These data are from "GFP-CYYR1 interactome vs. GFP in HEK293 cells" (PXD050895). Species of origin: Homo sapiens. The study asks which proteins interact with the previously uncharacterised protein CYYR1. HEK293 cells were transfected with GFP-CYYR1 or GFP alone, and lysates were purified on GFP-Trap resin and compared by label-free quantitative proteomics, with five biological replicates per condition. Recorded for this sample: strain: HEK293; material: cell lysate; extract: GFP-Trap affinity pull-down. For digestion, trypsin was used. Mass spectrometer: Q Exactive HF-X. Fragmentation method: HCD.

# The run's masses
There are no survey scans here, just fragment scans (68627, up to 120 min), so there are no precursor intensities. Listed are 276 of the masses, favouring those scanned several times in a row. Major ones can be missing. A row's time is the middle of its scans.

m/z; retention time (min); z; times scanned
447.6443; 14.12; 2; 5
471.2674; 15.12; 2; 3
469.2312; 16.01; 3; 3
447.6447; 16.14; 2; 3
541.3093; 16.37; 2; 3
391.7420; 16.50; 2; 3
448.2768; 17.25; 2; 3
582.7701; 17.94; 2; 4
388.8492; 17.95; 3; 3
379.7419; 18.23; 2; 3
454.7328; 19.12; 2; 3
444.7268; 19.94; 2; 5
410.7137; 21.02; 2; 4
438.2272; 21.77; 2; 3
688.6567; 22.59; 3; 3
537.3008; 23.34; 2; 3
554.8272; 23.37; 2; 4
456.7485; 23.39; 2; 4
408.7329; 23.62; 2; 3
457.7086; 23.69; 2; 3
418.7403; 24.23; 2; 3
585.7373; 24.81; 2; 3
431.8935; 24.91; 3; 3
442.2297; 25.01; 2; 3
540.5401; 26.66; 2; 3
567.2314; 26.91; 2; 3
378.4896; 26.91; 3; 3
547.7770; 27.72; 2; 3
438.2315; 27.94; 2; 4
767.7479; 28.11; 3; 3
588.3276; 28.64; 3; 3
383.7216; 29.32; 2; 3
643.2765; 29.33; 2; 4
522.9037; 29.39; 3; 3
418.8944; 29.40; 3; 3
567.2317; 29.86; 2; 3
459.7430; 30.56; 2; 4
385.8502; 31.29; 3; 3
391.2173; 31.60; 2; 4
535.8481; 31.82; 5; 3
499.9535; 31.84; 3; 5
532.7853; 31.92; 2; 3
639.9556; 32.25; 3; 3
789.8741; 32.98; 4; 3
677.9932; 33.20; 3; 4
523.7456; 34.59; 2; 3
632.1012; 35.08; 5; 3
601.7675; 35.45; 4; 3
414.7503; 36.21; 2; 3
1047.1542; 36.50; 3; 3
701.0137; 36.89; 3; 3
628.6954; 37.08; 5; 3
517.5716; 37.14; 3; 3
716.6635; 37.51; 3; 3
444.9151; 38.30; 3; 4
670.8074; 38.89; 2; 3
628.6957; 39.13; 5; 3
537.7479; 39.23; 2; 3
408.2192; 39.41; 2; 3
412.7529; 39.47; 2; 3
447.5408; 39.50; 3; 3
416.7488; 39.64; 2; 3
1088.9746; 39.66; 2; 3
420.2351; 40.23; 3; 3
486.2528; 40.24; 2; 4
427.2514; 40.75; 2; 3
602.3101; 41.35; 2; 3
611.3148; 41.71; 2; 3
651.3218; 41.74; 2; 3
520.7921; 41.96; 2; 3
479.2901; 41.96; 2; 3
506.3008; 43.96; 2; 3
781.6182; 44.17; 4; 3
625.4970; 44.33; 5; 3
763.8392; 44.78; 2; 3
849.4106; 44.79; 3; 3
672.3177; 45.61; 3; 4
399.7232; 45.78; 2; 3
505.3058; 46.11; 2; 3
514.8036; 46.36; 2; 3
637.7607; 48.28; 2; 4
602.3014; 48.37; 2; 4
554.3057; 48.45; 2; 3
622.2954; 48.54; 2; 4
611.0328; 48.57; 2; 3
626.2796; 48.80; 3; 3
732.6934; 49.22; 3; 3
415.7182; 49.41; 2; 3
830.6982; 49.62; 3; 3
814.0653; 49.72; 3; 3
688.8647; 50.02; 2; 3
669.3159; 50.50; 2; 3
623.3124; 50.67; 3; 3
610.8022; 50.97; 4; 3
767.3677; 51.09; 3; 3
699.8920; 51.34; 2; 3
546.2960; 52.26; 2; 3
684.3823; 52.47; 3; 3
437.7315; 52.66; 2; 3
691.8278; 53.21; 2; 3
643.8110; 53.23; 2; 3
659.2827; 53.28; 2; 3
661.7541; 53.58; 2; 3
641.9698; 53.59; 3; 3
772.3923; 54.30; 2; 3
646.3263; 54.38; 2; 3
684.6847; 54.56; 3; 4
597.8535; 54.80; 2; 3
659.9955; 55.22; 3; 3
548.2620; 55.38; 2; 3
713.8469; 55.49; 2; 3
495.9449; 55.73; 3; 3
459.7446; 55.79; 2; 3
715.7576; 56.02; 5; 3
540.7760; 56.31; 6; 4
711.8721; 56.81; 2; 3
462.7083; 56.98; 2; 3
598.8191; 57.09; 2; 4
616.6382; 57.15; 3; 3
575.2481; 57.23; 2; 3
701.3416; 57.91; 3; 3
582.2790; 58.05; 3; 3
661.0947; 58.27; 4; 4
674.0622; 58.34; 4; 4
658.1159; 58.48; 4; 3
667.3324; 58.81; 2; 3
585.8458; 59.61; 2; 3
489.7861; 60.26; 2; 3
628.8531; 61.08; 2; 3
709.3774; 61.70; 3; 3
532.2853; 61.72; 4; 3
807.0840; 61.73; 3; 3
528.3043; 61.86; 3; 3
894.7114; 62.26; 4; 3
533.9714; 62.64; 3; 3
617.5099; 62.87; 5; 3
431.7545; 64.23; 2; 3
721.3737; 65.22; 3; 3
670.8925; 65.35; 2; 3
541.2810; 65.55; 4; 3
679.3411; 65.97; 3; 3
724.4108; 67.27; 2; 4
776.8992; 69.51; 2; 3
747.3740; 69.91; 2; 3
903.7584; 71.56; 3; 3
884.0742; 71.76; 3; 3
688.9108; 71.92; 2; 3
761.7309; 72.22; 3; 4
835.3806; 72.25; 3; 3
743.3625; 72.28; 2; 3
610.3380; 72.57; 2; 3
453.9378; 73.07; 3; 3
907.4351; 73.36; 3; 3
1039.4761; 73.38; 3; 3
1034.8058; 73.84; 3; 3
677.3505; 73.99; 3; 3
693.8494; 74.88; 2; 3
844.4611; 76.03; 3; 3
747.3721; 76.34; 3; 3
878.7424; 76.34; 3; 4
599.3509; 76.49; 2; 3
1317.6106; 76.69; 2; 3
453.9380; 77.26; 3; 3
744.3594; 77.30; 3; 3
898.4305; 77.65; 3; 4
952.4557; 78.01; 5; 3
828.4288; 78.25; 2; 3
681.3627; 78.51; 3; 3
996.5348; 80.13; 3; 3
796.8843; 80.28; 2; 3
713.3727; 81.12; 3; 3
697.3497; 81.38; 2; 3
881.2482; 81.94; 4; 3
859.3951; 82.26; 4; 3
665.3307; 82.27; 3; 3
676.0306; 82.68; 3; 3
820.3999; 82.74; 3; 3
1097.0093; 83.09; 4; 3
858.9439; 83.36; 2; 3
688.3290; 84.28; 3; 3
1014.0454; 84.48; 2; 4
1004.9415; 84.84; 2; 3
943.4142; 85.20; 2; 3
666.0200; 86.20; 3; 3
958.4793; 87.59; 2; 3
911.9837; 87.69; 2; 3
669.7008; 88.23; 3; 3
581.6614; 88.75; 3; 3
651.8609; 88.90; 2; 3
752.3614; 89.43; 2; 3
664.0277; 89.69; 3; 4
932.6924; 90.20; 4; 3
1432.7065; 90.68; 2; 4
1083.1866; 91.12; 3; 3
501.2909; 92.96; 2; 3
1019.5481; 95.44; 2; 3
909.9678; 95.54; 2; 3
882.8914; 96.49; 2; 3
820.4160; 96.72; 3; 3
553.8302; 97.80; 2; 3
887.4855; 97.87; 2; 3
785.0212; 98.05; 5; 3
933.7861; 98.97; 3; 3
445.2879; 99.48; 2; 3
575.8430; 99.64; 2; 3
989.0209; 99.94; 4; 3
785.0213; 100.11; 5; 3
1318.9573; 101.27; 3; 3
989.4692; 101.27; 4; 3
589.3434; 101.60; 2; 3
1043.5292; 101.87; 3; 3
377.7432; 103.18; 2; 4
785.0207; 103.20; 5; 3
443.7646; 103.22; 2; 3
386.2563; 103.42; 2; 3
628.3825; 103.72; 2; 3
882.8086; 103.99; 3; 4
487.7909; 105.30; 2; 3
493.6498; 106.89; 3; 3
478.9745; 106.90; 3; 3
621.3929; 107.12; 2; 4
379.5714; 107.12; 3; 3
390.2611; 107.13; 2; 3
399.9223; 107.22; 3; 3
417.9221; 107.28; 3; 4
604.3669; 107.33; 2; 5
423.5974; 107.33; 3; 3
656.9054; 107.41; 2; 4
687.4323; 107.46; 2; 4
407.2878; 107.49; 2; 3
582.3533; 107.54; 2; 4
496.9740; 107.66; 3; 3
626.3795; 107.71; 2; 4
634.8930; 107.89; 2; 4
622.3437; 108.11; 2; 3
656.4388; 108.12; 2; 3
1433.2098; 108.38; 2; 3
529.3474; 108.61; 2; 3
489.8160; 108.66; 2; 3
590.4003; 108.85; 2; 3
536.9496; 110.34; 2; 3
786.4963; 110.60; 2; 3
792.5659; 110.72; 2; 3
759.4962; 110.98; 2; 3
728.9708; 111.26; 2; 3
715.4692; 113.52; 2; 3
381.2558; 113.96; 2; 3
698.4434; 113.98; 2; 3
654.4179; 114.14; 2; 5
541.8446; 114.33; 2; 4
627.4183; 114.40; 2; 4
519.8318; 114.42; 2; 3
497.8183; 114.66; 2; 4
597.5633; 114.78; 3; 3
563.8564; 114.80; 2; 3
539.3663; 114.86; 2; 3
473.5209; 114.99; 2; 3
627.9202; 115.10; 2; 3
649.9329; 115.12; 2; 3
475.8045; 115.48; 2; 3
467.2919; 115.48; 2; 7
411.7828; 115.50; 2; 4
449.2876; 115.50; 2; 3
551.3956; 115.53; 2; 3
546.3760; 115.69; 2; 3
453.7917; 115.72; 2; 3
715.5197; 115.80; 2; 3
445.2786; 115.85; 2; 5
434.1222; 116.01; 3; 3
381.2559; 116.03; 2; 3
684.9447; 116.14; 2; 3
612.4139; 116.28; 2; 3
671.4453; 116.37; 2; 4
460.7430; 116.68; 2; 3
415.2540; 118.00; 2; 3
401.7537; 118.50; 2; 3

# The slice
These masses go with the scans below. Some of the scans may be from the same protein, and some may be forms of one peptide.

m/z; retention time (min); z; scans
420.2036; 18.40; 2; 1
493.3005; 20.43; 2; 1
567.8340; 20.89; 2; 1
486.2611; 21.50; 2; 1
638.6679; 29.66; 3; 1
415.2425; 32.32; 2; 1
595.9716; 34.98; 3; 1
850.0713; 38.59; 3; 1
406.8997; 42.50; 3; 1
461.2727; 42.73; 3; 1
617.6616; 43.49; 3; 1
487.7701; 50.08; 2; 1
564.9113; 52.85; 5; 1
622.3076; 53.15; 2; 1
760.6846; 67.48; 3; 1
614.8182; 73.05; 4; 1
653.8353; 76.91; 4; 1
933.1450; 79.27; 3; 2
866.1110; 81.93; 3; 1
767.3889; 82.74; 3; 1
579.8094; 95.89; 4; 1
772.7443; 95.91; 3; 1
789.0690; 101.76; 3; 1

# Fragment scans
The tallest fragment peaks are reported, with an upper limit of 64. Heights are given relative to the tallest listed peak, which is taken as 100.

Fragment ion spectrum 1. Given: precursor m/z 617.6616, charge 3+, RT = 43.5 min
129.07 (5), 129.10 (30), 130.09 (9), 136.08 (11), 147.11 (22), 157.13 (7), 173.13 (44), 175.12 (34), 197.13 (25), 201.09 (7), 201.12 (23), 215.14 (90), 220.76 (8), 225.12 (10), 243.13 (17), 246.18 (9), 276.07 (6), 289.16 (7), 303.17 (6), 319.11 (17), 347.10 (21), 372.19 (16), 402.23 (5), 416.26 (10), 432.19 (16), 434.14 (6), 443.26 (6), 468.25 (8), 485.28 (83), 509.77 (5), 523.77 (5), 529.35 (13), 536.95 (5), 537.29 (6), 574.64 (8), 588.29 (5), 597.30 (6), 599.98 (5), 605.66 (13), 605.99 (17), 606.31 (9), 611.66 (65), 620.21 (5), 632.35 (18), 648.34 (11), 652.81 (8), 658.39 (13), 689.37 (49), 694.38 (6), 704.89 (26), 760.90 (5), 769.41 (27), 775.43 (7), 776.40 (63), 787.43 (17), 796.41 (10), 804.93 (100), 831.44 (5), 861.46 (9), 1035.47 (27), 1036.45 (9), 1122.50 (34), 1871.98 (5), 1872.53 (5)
First choice: ELAELRHSQEELLQR
Confidence: secure, 99%
Other contenders: none found
Peak annotations: y1 = 175.12, y2 = 303.17, y3 = 416.26, y4 = 529.35, y5 = 658.39, y6 = 787.43, y10 2+ = 648.34, y11 2+ = 704.89, y12 2+ = 769.41, y13 2+ = 804.93, y13 3+ = 536.95, y14 2+ = 861.46, y14 3+ = 574.64, b2 = 243.13, b10 2+ = 597.30, y12-NH3 2+ = 760.90, y13-NH3 2+ = 796.41, b2-H2O = 225.12, b6-H2O = 694.38, b7-H2O = 831.44, b9-H2O 2+ = 523.77, b10-H2O 2+ = 588.29, b11-H2O 2+ = 652.81, a2 = 215.14, p-H2O 3+ = 611.66, int AE = 201.09, y13 3+ isotope = 537.29

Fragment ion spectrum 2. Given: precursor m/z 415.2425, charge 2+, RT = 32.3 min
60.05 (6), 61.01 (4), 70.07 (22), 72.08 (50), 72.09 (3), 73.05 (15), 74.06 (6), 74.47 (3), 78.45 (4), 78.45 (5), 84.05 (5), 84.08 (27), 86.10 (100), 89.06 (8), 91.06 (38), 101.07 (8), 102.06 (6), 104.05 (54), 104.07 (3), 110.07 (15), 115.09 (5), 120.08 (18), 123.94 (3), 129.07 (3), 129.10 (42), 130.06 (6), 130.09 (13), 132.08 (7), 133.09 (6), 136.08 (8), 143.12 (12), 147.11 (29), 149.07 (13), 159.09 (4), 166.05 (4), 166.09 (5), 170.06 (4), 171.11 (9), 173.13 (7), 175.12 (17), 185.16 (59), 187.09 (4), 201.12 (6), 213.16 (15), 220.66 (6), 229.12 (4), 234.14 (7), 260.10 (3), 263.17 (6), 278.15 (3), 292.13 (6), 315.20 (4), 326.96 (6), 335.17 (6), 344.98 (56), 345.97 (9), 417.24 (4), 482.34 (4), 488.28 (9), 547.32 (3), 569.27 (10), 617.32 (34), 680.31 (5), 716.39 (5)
First choice: LVEAIER
Confidence: uncertain, 50%
Other contenders: LVEALER (uncertain, 50%)
The I/L forms fit the peaks equally well.
Peak annotations (top candidate): y1 = 175.12, y3 = 417.24, y4 = 488.28, y5 = 617.32, y6 = 716.39, b2 = 213.16, a2 = 185.16, imm V = 72.08, imm E-H2O = 84.05, imm L/I = 86.10, imm E = 102.06

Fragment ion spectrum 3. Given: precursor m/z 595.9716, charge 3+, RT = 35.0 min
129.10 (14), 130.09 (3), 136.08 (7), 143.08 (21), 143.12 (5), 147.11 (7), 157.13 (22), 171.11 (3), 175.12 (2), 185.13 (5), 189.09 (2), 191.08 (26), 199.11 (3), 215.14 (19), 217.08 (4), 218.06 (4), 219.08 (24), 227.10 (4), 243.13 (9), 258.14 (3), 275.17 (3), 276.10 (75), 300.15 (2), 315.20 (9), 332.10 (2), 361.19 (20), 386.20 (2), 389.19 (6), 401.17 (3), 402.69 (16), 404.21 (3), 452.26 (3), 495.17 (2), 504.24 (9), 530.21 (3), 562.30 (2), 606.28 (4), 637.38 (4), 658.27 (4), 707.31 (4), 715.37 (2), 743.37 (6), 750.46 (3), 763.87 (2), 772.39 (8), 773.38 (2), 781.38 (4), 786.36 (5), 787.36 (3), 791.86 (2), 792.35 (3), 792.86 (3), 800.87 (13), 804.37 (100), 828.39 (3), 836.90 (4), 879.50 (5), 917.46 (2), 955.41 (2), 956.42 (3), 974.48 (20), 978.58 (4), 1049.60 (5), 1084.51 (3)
First choice: LENCNYAVELGKHPAK
Confidence: secure, 99%
Other contenders: none found
Peak annotations: y1 = 147.11, y3 = 315.20, y4 = 452.26, y6 = 637.38, y7 = 750.46, y8 = 879.50, y9 = 978.58, y10 = 1049.60, y13 2+ = 715.37, y14 2+ = 772.39, y15 2+ = 836.90, b2 = 243.13, y1-H2O = 129.10, y1-NH3 = 130.09, y14-NH3 2+ = 763.87, y15-NH3 2+ = 828.39, a2 = 215.14, imm Y = 136.08

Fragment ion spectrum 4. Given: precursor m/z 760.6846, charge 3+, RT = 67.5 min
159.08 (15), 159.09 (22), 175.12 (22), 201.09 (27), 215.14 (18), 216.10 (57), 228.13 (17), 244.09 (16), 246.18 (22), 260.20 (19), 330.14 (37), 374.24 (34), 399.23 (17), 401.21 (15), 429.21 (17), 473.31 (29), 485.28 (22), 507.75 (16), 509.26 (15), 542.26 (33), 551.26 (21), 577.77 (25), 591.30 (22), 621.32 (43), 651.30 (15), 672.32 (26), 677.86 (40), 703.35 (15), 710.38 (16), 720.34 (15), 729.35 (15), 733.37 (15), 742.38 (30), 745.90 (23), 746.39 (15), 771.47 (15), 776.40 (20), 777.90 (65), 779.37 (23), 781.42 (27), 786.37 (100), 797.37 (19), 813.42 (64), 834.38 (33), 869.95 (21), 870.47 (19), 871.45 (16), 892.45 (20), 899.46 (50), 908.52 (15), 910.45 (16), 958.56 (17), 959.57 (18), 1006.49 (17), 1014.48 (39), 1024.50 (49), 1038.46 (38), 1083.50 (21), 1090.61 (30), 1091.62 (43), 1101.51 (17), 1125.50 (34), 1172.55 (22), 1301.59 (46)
First choice: EGEPRIDINMSGFNETDDLK
Confidence: probable, 90%
Other contenders: none found
Peak annotations: y2 = 260.20, y5 = 591.30, y6 = 720.34, y7 = 834.38, y9 = 1038.46, y10 = 1125.50, b7 = 797.37, b8 = 910.45, b9 = 1024.50, b5-H2O = 551.26, b7-H2O = 779.37, b8-H2O = 892.45, b9-H2O = 1006.49, a2 = 159.08
Likely interfering peptide: RLEASDGGLDSAELAAELGM[+15.9949]EHQAVVGAVK, 4+, precursor 760.63. Ions: y2 = 246.18, y4 = 374.24, b3 = 399.23, y5 = 473.31, b7 = 729.35, y8 = 771.47, b8 = 786.37, b9 = 899.46, b10 = 1014.48, b11 = 1101.51, b12 = 1172.55, b13 = 1301.59

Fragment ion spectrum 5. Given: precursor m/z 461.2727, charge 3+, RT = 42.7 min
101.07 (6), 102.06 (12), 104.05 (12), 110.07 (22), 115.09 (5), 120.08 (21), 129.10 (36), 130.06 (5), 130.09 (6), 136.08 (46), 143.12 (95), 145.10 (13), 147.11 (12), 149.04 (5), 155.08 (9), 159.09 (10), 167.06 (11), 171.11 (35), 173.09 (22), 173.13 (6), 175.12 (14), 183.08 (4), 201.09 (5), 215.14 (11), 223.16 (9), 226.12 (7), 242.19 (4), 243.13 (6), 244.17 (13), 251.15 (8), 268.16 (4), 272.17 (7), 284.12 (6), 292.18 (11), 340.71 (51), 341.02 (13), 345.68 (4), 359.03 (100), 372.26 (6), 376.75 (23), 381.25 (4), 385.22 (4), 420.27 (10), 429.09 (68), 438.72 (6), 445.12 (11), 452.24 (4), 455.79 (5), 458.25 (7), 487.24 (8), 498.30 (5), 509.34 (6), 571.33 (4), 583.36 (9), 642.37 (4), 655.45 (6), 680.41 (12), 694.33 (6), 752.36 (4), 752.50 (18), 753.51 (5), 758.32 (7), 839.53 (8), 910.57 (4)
First choice: GLEATASPGLLKPK
Confidence: secure, 99%
Other contenders: none found
Peak annotations: y1 = 147.11, y2 = 244.17, y3 = 372.26, y6 = 655.45, y7 = 752.50, y7 2+ = 376.75, y8 = 839.53, y8 2+ = 420.27, y9 = 910.57, y9 2+ = 455.79, b2 = 171.11, y1-H2O = 129.10, y1-NH3 = 130.09, a2 = 143.12, int PGL = 268.16, int PGLL = 381.25, int PGLLK = 509.34, imm E = 102.06

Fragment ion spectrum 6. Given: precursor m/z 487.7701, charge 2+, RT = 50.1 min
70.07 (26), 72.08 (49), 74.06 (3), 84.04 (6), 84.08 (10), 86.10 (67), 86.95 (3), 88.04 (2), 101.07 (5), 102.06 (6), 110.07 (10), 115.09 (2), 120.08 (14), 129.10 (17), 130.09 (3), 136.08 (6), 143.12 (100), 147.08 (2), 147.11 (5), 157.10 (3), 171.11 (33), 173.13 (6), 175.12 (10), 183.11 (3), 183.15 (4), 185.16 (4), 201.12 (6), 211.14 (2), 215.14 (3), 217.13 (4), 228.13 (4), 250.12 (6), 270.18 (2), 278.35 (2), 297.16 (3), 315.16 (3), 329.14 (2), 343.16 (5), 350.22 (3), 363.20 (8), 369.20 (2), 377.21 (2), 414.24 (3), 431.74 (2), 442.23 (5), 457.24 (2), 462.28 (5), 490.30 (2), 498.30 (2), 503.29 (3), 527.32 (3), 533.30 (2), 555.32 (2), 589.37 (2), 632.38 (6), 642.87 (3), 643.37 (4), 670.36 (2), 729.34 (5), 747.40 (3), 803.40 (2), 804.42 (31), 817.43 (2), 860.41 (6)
First choice: AVGDGIVLCK
Confidence: secure, 99%
Other contenders: none found
Peak annotations: y1 = 147.11, y2 = 250.12, y3 = 363.20, y4 = 462.28, y6 = 632.38, y7 = 747.40, y8 = 804.42, b2 = 171.11, b3 = 228.13, b4 = 343.16, y1-H2O = 129.10, y1-NH3 = 130.09, a2 = 143.12, a4 = 315.16, int VG = 157.10, int GIV = 270.18, int VGDG = 329.14, imm V = 72.08, imm K-NH3 = 84.08, imm L/I = 86.10, imm D = 88.04

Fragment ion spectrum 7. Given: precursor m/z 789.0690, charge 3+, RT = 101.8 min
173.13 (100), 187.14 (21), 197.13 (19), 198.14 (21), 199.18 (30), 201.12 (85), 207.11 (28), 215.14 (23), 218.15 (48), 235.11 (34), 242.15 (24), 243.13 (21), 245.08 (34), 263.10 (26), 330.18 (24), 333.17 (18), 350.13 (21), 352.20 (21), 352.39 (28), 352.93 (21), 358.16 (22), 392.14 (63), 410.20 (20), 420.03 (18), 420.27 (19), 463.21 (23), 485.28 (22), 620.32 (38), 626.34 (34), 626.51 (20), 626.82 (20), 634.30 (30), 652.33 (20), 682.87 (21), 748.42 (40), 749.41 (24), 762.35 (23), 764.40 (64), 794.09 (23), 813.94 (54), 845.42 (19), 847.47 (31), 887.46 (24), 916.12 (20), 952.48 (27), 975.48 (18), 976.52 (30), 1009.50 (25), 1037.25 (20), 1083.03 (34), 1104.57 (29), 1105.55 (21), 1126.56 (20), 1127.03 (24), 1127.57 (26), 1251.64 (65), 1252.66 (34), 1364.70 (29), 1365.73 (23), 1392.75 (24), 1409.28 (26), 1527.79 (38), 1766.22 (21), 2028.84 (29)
First choice: ISFDEFVYIFQEVKSSDIAK
Confidence: secure, 98%
Other contenders: none found
Peak annotations: y2 = 218.15, y6 = 620.32, y7 = 748.42, y8 = 847.47, y9 = 976.52, y10 = 1104.57, y11 = 1251.64, y11 2+ = 626.34, y12 2+ = 682.87, y13 = 1527.79, y13 2+ = 764.40, y14 2+ = 813.94, y15 2+ = 887.46, y17 2+ = 1009.50, y18 2+ = 1083.03, y19 2+ = 1126.56, b2 = 201.12, b4 = 463.21, b3-H2O = 330.18, a2 = 173.13, int SF-CO = 207.11, int SF = 235.11, int DE = 245.08, int FD = 263.10, int SFD = 350.13, int FDE = 392.14, int FVY = 410.20

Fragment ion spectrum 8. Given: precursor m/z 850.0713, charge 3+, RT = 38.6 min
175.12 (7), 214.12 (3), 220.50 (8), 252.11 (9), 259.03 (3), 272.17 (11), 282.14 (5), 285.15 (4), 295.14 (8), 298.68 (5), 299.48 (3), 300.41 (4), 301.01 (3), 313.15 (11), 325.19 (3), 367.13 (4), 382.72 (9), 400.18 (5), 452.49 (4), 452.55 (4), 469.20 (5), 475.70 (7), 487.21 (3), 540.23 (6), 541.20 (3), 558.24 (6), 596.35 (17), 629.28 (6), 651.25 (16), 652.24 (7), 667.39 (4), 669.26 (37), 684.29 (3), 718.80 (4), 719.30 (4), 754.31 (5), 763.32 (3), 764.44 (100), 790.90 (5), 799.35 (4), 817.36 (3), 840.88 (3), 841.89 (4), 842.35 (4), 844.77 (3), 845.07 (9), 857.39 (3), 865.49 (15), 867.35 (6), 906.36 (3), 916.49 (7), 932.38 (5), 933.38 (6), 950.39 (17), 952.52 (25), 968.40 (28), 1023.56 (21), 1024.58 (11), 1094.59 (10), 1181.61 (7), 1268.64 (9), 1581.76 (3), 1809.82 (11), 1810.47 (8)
First choice: NHDSSQPTTPSQSSAASTPAPNLPR
Confidence: secure, 99%
Other contenders: none found
Peak annotations: y1 = 175.12, y2 = 272.17, y5 = 596.35, y5 2+ = 298.68, y6 = 667.39, y7 = 764.44, y7 2+ = 382.72, y8 = 865.49, y9 = 952.52, y10 = 1023.56, y11 = 1094.59, y12 = 1181.61, y13 = 1268.64, y16 2+ = 790.90, b2 = 252.11, b3 = 367.13, b5 = 541.20, b6 = 669.26, b8 = 867.35, b9 = 968.40, b13 2+ = 684.29, b15 2+ = 763.32, b17 2+ = 842.35, b6-H2O = 651.25, b6-NH3 = 652.24, b9-H2O = 950.39, b9-H2O 2+ = 475.70, b14-H2O 2+ = 718.80, b14-NH3 2+ = 719.30, b15-H2O 2+ = 754.31, int SQP-H2O = 295.14, int SQP = 313.15, int PNL = 325.19, int SSQP = 400.18, int PSQSS = 487.21

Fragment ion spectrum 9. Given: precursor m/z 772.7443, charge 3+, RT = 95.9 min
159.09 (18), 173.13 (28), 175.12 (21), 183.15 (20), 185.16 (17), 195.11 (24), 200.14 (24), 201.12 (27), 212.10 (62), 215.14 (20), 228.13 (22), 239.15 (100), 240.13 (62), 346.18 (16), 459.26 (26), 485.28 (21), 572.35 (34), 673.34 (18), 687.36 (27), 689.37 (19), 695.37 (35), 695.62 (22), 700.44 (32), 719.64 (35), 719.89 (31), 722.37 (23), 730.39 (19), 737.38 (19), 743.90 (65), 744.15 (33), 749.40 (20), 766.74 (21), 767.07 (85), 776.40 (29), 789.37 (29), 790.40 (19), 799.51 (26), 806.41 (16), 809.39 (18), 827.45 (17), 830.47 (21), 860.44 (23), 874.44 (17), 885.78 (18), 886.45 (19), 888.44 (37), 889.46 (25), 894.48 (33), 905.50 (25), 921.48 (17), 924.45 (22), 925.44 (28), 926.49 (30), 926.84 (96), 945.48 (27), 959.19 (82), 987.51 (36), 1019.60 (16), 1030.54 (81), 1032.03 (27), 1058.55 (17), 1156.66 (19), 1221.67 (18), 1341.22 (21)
First choice: QKPSNTEDFIEDIVKLINGR
Confidence: probable, 90%
Other contenders: none found
Peak annotations: y1 = 175.12, y3 = 346.18, y4 = 459.26, y5 = 572.35, y6 = 700.44, y7 = 799.51, y10 = 1156.66, y18 2+ = 1030.54, y18 3+ = 687.36, b2-H2O = 239.15, b2-NH3 = 240.13, p-H2O 3+ = 766.74, p-NH3 3+ = 767.07

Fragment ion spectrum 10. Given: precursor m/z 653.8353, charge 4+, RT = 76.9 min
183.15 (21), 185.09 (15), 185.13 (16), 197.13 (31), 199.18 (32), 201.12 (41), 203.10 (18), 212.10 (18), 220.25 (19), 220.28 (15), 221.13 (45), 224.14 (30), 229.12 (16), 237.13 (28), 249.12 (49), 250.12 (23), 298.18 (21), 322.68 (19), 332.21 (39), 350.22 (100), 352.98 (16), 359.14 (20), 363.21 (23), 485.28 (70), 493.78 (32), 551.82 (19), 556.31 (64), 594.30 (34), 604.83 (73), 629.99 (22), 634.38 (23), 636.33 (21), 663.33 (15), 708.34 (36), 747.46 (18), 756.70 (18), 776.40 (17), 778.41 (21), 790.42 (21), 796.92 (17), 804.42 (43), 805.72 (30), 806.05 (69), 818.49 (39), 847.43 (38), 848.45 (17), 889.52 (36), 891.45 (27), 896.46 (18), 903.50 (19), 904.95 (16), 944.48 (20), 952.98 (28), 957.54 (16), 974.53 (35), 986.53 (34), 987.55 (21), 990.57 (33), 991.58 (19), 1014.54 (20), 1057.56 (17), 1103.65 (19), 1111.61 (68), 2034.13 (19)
Relative to scan 6, this peptide measures about 1637.79 Da heavier. Shared peaks include scan 6's y2, y3 and y8.
First choice: HVIPM[+15.9949]NPNTDDLFKAVGDGIVLCK
Confidence: secure, 99%
Other contenders: none found
Peak annotations: y2 = 250.12, y3 = 363.21, y8 = 804.42, y9 = 903.50, y10 = 974.53, y11 2+ = 551.82, y15 2+ = 796.92, y16 2+ = 847.43, y18 2+ = 952.98, b2 = 237.13, b3 = 350.22, b4 2+ = 224.14, b5 = 594.30, b6 = 708.34, b16 2+ = 904.95, y18-NH3 2+ = 944.48, b3-H2O = 332.21, int PM[+15.9949]N = 359.14

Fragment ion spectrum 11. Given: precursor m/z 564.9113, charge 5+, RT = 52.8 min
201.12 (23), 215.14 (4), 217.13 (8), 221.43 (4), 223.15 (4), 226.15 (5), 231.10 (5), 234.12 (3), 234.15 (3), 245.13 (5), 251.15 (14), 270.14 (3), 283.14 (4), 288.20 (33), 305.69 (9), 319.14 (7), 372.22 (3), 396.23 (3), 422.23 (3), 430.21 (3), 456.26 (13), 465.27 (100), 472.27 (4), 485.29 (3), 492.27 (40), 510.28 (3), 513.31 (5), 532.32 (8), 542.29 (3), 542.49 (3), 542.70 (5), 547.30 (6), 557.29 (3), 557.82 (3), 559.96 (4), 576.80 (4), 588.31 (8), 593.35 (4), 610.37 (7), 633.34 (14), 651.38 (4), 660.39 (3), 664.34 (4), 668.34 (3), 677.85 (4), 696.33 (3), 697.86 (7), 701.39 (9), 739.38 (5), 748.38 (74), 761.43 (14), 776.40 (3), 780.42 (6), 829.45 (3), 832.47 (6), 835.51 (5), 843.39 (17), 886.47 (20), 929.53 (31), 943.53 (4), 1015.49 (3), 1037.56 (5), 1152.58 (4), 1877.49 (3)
First choice: IHIGENPYKNADGLIAHAAPKPPQLR
Confidence: probable, 90%
Other contenders: none found
Peak annotations: y2 = 288.20, y4 = 513.31, y5 = 610.37, y5 2+ = 305.69, y7 = 835.51, y10 2+ = 557.82, y10 3+ = 372.22, y11 2+ = 593.35, y23 5+ = 492.27, y25 5+ = 542.29, b2 = 251.15, b6 = 664.34, b13-H2O 2+ = 696.33, a2 = 223.15, y25 5+ isotope = 542.49, y25 5+ 2nd isotope = 542.70
Likely interfering peptide: SIPATLALESK, 2+, precursor 565.33. Ions: b2 = 201.12, y2 = 234.15, y5 = 547.30, y7 = 761.43, y8 = 832.47, y9 = 929.53

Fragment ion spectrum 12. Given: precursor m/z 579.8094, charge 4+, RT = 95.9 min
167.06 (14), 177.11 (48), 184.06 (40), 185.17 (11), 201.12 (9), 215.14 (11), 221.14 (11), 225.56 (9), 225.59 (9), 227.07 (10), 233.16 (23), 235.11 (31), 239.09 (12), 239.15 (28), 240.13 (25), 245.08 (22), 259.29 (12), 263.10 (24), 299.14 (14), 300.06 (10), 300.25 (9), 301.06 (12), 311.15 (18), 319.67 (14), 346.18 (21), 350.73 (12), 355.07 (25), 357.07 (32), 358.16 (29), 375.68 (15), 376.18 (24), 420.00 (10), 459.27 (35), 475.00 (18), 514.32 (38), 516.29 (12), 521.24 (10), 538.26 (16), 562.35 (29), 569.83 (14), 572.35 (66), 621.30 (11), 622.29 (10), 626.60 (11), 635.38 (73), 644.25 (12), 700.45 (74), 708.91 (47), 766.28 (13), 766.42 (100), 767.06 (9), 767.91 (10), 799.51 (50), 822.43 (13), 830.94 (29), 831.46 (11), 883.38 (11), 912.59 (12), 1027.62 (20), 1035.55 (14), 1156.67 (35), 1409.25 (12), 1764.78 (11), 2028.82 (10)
Same neutral mass as scan 9, in a different charge state and at about the same time. The peaks in common include scan 9's y3, y4, y5, y6, y7 and y10.
First choice: QKPSNTEDFIEDIVKLINGR
Confidence: secure, 99%
Other contenders: none found
Peak annotations: y3 = 346.18, y4 = 459.27, y5 = 572.35, y6 = 700.45, y6 2+ = 350.73, y7 = 799.51, y8 = 912.59, y9 = 1027.62, y9 2+ = 514.32, y10 = 1156.67, y11 2+ = 635.38, y12 2+ = 708.91, y13 2+ = 766.42, y14 2+ = 830.94, y10-H2O 2+ = 569.83, y14-NH3 2+ = 822.43, b2-H2O = 239.15, b2-NH3 = 240.13, b5-NH3 = 538.26, b6-H2O 2+ = 319.67, b8-NH3 = 883.38, int DF-CO = 235.11, int ED = 245.08, int DF = 263.10, int PSN = 299.14, int IED = 358.16, int DFI = 376.18, int PSNTED = 644.25

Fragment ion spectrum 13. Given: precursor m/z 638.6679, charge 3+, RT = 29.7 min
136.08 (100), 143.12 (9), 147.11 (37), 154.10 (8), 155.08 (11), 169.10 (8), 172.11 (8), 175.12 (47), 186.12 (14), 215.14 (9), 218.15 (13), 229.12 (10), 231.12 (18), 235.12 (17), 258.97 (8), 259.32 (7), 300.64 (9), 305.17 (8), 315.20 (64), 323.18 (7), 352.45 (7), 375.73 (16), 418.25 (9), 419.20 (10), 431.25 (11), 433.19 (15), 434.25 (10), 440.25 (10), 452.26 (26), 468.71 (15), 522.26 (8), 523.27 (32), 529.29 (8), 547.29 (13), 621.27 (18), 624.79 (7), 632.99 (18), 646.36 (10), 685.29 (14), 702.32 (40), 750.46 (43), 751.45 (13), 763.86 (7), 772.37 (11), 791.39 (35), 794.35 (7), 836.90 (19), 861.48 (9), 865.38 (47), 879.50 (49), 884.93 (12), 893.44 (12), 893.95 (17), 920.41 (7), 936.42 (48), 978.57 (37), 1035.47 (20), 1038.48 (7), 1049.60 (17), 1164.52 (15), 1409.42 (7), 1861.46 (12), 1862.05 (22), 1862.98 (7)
Relative to scan 3, this peptide measures about 128.09 Da heavier. Recurring here: scan 3's y1, y3, y4, y7, y8, y9, y10 and y15 2+.
First choice: KLENCNYAVELGKHPAK
Confidence: secure, 99%
Other contenders: none found
Peak annotations: y1 = 147.11, y2 = 218.15, y3 = 315.20, y4 = 452.26, y7 = 750.46, y7 2+ = 375.73, y8 = 879.50, y8 2+ = 440.25, y9 = 978.57, y10 = 1049.60, y14 2+ = 772.37, y15 2+ = 836.90, y16 2+ = 893.44, b6 = 702.32, b7 = 865.38, b7 2+ = 433.19, b8 = 936.42, b8 2+ = 468.71, b9 = 1035.47, b10 = 1164.52, y4-H2O = 434.25, y8-H2O = 861.48, y8-H2O 2+ = 431.25, y14-NH3 2+ = 763.86, y16-NH3 2+ = 884.93, b6-NH3 = 685.29, b14-H2O 2+ = 791.39, p-NH3 3+ = 632.99, int PA = 169.10, int GK = 186.12, int VE = 229.12, int HP = 235.12, int GKH = 323.18, imm Y = 136.08, y16 2+ isotope = 893.95

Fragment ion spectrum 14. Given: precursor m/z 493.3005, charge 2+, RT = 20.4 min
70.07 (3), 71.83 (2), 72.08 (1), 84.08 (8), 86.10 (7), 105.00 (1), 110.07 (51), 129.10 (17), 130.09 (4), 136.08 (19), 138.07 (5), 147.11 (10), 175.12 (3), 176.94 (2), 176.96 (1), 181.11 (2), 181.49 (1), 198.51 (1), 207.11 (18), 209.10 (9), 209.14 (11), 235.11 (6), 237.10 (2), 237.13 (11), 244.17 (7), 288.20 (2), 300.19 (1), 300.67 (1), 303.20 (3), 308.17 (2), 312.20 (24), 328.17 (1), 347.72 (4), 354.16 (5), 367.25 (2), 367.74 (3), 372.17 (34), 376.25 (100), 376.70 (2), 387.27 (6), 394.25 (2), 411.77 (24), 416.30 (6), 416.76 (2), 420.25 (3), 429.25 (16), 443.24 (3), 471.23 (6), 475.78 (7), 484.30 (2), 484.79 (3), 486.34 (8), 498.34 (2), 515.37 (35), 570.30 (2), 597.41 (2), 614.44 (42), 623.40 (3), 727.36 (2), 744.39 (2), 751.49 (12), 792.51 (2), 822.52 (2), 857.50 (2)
First choice: YAHVVLRK
Confidence: secure, 99%
Other contenders: none found
Peak annotations: y1 = 147.11, y3 = 416.30, y4 = 515.37, y5 = 614.44, y6 = 751.49, y6 2+ = 376.25, y7 = 822.52, y7 2+ = 411.77, b2 = 235.11, b3 = 372.17, b4 = 471.23, b5 = 570.30, b7 2+ = 420.25, y1-H2O = 129.10, y1-NH3 = 130.09, y4-NH3 = 498.34, y5-NH3 = 597.41, y6-NH3 2+ = 367.74, b3-H2O = 354.16, a2 = 207.11, a4 = 443.24, p-H2O 2+ = 484.30, p-NH3 2+ = 484.79, int AH-CO = 181.11, int AH = 209.10, int HV-CO = 209.14, int HV = 237.13, int AHV = 308.17, imm V = 72.08, imm K-NH3 = 84.08, imm L/I = 86.10, imm H = 110.07, imm Y = 136.08

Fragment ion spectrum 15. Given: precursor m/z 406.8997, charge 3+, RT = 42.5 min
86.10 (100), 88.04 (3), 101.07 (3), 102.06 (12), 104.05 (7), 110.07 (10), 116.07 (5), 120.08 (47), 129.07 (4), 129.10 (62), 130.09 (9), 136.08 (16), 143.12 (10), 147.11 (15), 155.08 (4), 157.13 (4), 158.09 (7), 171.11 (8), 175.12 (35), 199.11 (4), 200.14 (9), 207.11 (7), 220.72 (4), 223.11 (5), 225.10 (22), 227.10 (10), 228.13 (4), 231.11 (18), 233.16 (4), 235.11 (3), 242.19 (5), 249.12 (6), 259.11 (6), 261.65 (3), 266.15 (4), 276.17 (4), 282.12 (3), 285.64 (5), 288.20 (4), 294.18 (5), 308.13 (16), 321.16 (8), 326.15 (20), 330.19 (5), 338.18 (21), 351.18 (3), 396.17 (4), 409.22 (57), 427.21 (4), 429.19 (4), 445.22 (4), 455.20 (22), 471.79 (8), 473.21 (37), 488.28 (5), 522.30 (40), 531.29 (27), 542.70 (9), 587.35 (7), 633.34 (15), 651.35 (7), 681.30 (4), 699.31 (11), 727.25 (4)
First choice: EFGLLKPTSAR
Confidence: probable, 90%
Other contenders: none found
Peak annotations: y1 = 175.12, y5 = 531.29, y5 2+ = 266.15, y6 2+ = 330.19, y9 2+ = 471.79, y1-NH3 = 158.09, b2-H2O = 259.11, a1 = 102.06, a2 = 249.12, imm L/I = 86.10, imm F = 120.08
Likely interfering peptide: SHTFPELAYR, 3+, precursor 407.54. Ions: b2 = 225.10, b3 = 326.15, y2 = 338.18, y3 = 409.22, b4 = 473.21, y4 = 522.30, b6 = 699.31

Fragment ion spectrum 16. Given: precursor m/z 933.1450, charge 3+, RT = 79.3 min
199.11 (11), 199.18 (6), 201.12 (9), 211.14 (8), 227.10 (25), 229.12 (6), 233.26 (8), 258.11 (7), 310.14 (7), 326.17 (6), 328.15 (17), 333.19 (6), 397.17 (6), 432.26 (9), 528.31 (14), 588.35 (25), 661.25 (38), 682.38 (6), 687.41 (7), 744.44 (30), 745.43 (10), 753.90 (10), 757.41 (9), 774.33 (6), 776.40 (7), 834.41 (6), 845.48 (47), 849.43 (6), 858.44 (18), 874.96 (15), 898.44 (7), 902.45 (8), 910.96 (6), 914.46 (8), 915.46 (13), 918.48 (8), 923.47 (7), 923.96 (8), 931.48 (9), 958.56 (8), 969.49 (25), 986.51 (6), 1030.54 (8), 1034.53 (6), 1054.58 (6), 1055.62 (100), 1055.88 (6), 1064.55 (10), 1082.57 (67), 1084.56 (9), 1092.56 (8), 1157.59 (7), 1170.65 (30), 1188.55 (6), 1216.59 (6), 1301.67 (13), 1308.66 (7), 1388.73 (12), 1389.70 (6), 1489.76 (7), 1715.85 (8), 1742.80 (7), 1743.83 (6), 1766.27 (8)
First choice: PEVKDLSEALPETSMDPITGVGVVASR
Confidence: secure, 99%
Other contenders: none found
Peak annotations: y3 = 333.19, y4 = 432.26, y6 = 588.35, y7 = 687.41, y8 = 744.44, y9 = 845.48, y10 = 958.56, y11 = 1055.62, y11 2+ = 528.31, y12 = 1170.65, y13 = 1301.67, y14 = 1388.73, y15 = 1489.76, y17 = 1715.85, y17 2+ = 858.44, b2 = 227.10, b3 = 326.17, b6 = 682.38, b8 = 898.44, b9 = 969.49, b10 = 1082.57, b12 = 1308.66, b16 = 1742.80, y17-H2O 2+ = 849.43, b10-H2O = 1064.55, a2 = 199.11, a10 = 1054.58, int LS = 201.12, int LP = 211.14, int EV = 229.12, int PET-H2O = 310.14, int PET = 328.15, int PETSMD = 661.25

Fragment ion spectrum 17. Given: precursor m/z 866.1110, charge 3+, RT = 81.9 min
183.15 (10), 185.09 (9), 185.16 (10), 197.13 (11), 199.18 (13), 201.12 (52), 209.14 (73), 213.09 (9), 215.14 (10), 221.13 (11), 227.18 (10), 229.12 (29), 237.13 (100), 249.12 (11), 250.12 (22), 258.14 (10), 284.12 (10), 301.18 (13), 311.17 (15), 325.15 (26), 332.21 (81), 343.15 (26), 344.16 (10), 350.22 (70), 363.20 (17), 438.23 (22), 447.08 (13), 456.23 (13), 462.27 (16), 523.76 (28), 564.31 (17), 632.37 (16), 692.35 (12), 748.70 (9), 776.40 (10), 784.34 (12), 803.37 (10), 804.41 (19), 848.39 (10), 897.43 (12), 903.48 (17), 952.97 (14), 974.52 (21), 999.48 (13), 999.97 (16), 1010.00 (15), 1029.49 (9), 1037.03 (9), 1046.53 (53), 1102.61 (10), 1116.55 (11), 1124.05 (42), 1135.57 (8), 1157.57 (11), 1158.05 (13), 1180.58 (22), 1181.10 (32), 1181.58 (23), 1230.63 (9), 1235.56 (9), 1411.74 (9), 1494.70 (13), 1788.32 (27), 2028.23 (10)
Compared with scan 10, this peptide measures about 16.00 Da lighter. The peaks in common include scan 10's b2, b3, y2, y3, y8, y9, y10 and y18 2+. Moved by the same mass: that scan's b6 to 692.35.
First choice: HVIPMNPNTDDLFKAVGDGIVLCK
Confidence: probable, 90%
Other contenders: none found
Peak annotations: y2 = 250.12, y3 = 363.20, y4 = 462.27, y6 = 632.37, y8 = 804.41, y9 = 903.48, y10 = 974.52, y11 = 1102.61, y18 2+ = 952.97, y19 2+ = 1010.00, y21 2+ = 1124.05, y22 2+ = 1180.58, b2 = 237.13, b3 = 350.22, b6 = 692.35, b13 = 1494.70, b3-H2O = 332.21, b4-H2O 2+ = 215.14, a2 = 209.14

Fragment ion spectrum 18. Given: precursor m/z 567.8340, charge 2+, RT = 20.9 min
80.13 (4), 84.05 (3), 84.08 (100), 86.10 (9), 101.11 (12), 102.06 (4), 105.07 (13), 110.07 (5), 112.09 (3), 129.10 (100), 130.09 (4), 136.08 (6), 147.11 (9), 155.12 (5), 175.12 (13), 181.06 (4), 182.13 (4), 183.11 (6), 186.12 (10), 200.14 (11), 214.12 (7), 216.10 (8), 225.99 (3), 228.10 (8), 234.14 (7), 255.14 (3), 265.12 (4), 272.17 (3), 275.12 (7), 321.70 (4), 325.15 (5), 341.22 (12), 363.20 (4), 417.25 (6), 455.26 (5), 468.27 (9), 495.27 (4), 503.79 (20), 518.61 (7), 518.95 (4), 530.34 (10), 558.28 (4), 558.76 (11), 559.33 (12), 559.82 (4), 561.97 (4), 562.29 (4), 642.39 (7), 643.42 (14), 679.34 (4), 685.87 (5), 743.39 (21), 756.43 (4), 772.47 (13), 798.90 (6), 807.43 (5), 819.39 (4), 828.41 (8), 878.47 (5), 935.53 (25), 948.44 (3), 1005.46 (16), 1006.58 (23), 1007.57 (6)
First choice: KAYIEINRK
Confidence: secure, 98%
Other contenders: none found
Peak annotations: y1 = 147.11, y3 = 417.25, y4 = 530.34, y6 = 772.47, y7 = 935.53, y7 2+ = 468.27, y8 2+ = 503.79, b2 = 200.14, b3 = 363.20, y1-H2O = 129.10, y1-NH3 = 130.09, y8-NH3 2+ = 495.27, b2-H2O = 182.13, b2-NH3 = 183.11, a1 = 101.11, imm E-H2O = 84.05, imm K-NH3 = 84.08, imm L/I = 86.10, imm E = 102.06, imm R-NH3 = 112.09, imm Y = 136.08

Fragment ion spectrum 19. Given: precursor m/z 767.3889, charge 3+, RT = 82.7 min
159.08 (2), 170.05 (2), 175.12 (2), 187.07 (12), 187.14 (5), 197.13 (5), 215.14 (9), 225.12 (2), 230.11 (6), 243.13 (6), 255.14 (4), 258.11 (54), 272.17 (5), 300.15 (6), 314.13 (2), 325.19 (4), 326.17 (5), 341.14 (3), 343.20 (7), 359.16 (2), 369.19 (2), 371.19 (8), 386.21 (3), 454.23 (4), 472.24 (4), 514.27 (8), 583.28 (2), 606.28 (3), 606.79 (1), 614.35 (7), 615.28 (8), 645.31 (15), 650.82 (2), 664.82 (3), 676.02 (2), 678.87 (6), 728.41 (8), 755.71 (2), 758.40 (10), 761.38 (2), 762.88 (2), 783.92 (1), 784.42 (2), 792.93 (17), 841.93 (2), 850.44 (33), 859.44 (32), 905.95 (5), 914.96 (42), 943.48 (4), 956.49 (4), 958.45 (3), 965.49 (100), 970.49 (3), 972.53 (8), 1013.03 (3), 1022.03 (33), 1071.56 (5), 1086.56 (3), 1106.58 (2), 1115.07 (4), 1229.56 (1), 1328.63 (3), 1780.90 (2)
First choice: AGELTEDEVERVITIMQNPR
Confidence: secure, 99%
Other contenders: none found
Peak annotations: y1 = 175.12, y2 = 272.17, y3 = 386.21, y4 = 514.27, y5 = 645.31, y6 = 758.40, y7 = 859.44, y8 = 972.53, y10 2+ = 614.35, y11 2+ = 678.87, y12 2+ = 728.41, y13 2+ = 792.93, y14 2+ = 850.44, y15 2+ = 914.96, y16 2+ = 965.49, y17 2+ = 1022.03, y18 2+ = 1086.56, y19 2+ = 1115.07, b3 = 258.11, b4 = 371.19, b5 = 472.24, b11 = 1229.56, b11 2+ = 615.28, b12 = 1328.63, b12 2+ = 664.82, y2-NH3 = 255.14, y3-NH3 = 369.19, y13-H2O 2+ = 783.92, y13-NH3 2+ = 784.42, y14-NH3 2+ = 841.93, y15-H2O 2+ = 905.95, y16-H2O 2+ = 956.49, y17-H2O 2+ = 1013.03, b5-H2O = 454.23, b6-H2O = 583.28, b11-H2O 2+ = 606.28, b14-H2O 2+ = 762.88, a3 = 230.11, a4 = 343.20, p-H2O 3+ = 761.38, int GE-CO = 159.08, int GE = 187.07, int LT-CO = 187.14, int LT-H2O = 197.13, int LT = 215.14, int EL-H2O = 225.12, int EL = 243.13, int GEL = 300.15

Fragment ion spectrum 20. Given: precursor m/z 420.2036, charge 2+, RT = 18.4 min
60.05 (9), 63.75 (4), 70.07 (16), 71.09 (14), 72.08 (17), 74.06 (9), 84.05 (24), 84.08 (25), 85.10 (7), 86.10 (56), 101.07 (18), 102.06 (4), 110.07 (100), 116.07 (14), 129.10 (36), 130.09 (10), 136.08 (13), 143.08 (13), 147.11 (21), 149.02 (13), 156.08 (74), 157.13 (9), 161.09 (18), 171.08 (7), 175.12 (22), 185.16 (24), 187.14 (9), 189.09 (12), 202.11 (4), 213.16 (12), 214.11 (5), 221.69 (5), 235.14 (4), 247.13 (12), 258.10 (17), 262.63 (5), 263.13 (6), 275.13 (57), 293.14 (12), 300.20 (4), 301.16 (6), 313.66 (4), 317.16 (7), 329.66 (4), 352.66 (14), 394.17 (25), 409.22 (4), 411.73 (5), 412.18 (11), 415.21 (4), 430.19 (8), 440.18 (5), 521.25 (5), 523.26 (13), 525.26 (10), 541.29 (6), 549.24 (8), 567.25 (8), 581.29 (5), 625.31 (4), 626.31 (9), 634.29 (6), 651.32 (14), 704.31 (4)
First choice: STQNSFR
Confidence: probable, 90%
Other contenders: none found
Peak annotations: y1 = 175.12, y3 = 409.22, y4 = 523.26, y5 = 651.32, b2 = 189.09, y5-NH3 = 634.29, y5-H2O 2+ = 317.16, b2-H2O = 171.08, a1 = 60.05, a2 = 161.09, imm T = 74.06, imm Q-NH3 = 84.05, imm Q = 101.07

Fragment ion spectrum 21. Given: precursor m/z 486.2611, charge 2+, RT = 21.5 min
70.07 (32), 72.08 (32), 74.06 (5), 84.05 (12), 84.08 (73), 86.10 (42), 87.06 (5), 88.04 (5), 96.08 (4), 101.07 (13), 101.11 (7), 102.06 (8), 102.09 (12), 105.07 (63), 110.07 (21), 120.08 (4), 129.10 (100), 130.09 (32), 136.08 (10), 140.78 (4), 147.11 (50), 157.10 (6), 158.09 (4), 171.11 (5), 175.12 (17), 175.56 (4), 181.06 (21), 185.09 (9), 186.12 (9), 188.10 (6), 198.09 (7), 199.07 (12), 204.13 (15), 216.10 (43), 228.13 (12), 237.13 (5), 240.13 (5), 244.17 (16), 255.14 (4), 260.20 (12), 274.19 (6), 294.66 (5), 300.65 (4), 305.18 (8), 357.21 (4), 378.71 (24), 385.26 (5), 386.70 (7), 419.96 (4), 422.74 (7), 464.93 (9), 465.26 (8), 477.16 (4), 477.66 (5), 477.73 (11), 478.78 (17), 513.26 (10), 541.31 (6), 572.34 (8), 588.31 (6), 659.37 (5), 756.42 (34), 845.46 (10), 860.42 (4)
First choice: SQPSSLQPK
Confidence: secure, 99%
Other contenders: none found
Peak annotations: y1 = 147.11, y2 = 244.17, y5 = 572.34, y6 = 659.37, y7 = 756.42, y7 2+ = 378.71, b2 = 216.10, y1-H2O = 129.10, y1-NH3 = 130.09, b2-H2O = 198.09, b2-NH3 = 199.07, a2 = 188.10, int PSSLQ = 513.26, imm P = 70.07, imm Q-NH3 = 84.05, imm K-NH3 = 84.08, imm L/I = 86.10, imm Q = 101.07, imm K = 101.11

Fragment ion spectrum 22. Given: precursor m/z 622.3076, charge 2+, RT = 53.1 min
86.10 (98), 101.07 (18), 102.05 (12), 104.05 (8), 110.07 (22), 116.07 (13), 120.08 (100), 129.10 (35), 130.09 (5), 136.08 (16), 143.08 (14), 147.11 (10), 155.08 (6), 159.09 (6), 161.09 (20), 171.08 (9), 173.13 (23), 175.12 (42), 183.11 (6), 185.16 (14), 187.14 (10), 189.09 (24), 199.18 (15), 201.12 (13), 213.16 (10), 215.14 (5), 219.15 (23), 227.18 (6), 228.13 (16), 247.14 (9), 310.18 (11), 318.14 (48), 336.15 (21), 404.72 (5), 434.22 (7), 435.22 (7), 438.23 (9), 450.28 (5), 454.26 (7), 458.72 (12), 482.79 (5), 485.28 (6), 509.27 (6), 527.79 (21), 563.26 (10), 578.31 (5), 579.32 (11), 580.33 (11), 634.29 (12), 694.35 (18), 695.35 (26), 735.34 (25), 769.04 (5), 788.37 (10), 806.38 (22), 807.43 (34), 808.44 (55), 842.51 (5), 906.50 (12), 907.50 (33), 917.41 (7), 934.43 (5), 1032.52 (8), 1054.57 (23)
First choice: [-17.0265]-QVVQATAEQMR
Confidence: secure, 99%
Other contenders: none found
Peak annotations: y1 = 175.12, y3 = 434.22, y4 = 563.26, y5 = 634.29, y6 = 735.34, y7 = 806.38, y8 = 934.43, b3 = 310.18, b4 = 438.23, b5 = 509.27, y7-H2O = 788.37, y8-NH3 = 917.41, y8-H2O 2+ = 458.72, a2 = 183.11, imm Q = 101.07, imm E = 102.05, imm M = 104.05
Likely interfering peptide: STFVLDEFKR, 2+, precursor 621.33. Ions: b2 = 189.09, b3 = 336.15, b4 = 435.22, y3 = 450.28, y4 = 579.32, y5 = 694.35, y6 = 807.43, y7 = 906.50

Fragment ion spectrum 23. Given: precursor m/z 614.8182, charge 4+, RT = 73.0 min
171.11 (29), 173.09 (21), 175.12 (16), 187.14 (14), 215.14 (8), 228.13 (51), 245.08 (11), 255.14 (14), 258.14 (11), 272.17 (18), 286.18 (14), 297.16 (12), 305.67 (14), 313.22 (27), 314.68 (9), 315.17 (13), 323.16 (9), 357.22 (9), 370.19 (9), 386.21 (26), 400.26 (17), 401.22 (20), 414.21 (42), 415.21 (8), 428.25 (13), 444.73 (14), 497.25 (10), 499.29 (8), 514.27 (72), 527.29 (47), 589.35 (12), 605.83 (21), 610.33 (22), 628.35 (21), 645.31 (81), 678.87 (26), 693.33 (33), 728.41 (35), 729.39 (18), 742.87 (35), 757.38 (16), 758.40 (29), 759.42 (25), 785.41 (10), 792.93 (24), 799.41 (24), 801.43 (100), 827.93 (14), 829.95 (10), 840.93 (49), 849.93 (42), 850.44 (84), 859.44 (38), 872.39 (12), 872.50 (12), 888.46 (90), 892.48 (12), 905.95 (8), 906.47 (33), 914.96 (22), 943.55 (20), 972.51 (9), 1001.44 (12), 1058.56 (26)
Against scan 19, this peptide measures about 156.10 Da heavier. Recurring here: scan 19's y5, y6, y7, y11 2+, y12 2+, y13 2+, y14 2+ and y15 2+. Shifted by that mass, divided by the ion's charge: scan 19's b3 to 414.21 (b4 here), b4 to 527.29 (b5 here), b5 to 628.35 (b6 here), b11 2+ to 693.33 (b12 2+ here), b12 2+ to 742.87 (b13 2+ here).
First choice: RAGELTEDEVERVITIMQNPR
Confidence: secure, 99%
Other contenders: none found
Peak annotations: y1 = 175.12, y2 = 272.17, y3 = 386.21, y4 = 514.27, y5 = 645.31, y5 2+ = 323.16, y6 = 758.40, y7 = 859.44, y11 2+ = 678.87, y12 2+ = 728.41, y13 2+ = 792.93, y14 2+ = 850.44, y15 2+ = 914.96, b4 = 414.21, b5 = 527.29, b6 = 628.35, b6 2+ = 314.68, b7 = 757.38, b9 = 1001.44, b12 2+ = 693.33, b13 2+ = 742.87, b14 2+ = 799.41, b15 2+ = 849.93, b16 2+ = 906.47, y2-NH3 = 255.14, y4-NH3 = 497.25, y10-NH3 2+ = 605.83, y15-H2O 2+ = 905.95, b6-H2O = 610.33, b6-H2O 2+ = 305.67, b7-H2O 2+ = 370.19, b15-H2O 2+ = 840.93, a5 = 499.29, int LT-CO = 187.14, int LT = 215.14, int ED = 245.08

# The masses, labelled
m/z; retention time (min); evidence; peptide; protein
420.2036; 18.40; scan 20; STQNSFR; RECQL
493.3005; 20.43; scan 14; YAHVVLRK; RPS18
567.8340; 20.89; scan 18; KAYIEINRK; ZNF638
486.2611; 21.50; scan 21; SQPSSLQPK; UBAP2
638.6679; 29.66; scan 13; KLENCNYAVELGKHPAK; PLS3
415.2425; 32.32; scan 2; LVEAIER (I or L uncertain); PIK3R2 (or a close relative)
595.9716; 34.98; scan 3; LENCNYAVELGKHPAK; PLS3
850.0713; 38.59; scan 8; NHDSSQPTTPSQSSAASTPAPNLPR; MVB12B
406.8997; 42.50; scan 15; EFGLLKPTSAR; ZNF638
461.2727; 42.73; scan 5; GLEATASPGLLKPK; SALL2
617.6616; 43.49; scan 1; ELAELRHSQEELLQR; EDC4
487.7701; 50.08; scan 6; AVGDGIVLCK; PLS3 (or a close relative)
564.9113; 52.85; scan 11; IHIGENPYKNADGLIAHAAPKPPQLR; ZNF629
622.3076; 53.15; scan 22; [-17.0265]-QVVQATAEQMR; UBAP2
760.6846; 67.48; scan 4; EGEPRIDINMSGFNETDDLK; PLS3
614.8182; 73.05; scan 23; RAGELTEDEVERVITIMQNPR; RPS18
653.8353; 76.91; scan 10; HVIPM[+15.9949]NPNTDDLFKAVGDGIVLCK; PLS3
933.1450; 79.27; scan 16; PEVKDLSEALPETSMDPITGVGVVASR; MVB12B
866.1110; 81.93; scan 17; HVIPMNPNTDDLFKAVGDGIVLCK; PLS3
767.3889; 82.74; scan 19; AGELTEDEVERVITIMQNPR; RPS18
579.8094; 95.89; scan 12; QKPSNTEDFIEDIVKLINGR; RECQL
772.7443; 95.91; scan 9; QKPSNTEDFIEDIVKLINGR; RECQL
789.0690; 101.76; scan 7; ISFDEFVYIFQEVKSSDIAK; PLS3

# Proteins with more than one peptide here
- Scans 3, 4, 6, 7, 10, 13 and 17: 6 peptides of Plastin-3 (PLS3, P13797). These scans cover residues 72-91, 145-168, 316-335 and 459-475 of its 630 residues. 1 of the peptides could also come from a close relative.
- Scans 8 and 16: 2 peptides of Multivesicular body subunit 12B (MVB12B, Q9H7P6). These scans cover residues 33-59 and 197-221 of its 319 residues.
- Scans 9, 12 and 20: 2 peptides of ATP-dependent DNA helicase Q1 (RECQL, P46063). These scans cover residues 292-311 and 593-599 of its 649 residues.
- Scans 14, 19 and 23: 3 peptides of Small ribosomal subunit protein uS13 (RPS18, P62269). These scans cover residues 40-47 and 55-75 of its 152 residues.
- Scans 15 and 18: 2 peptides of Zinc finger protein 638 (ZNF638, Q14966). These scans cover residues 943-951 and 1436-1446 of its 1978 residues.
- Scans 21 and 22: 2 peptides of Ubiquitin-associated protein 2 (UBAP2, Q5T6F2). These scans cover residues 30-40 and 1095-1103 of its 1119 residues.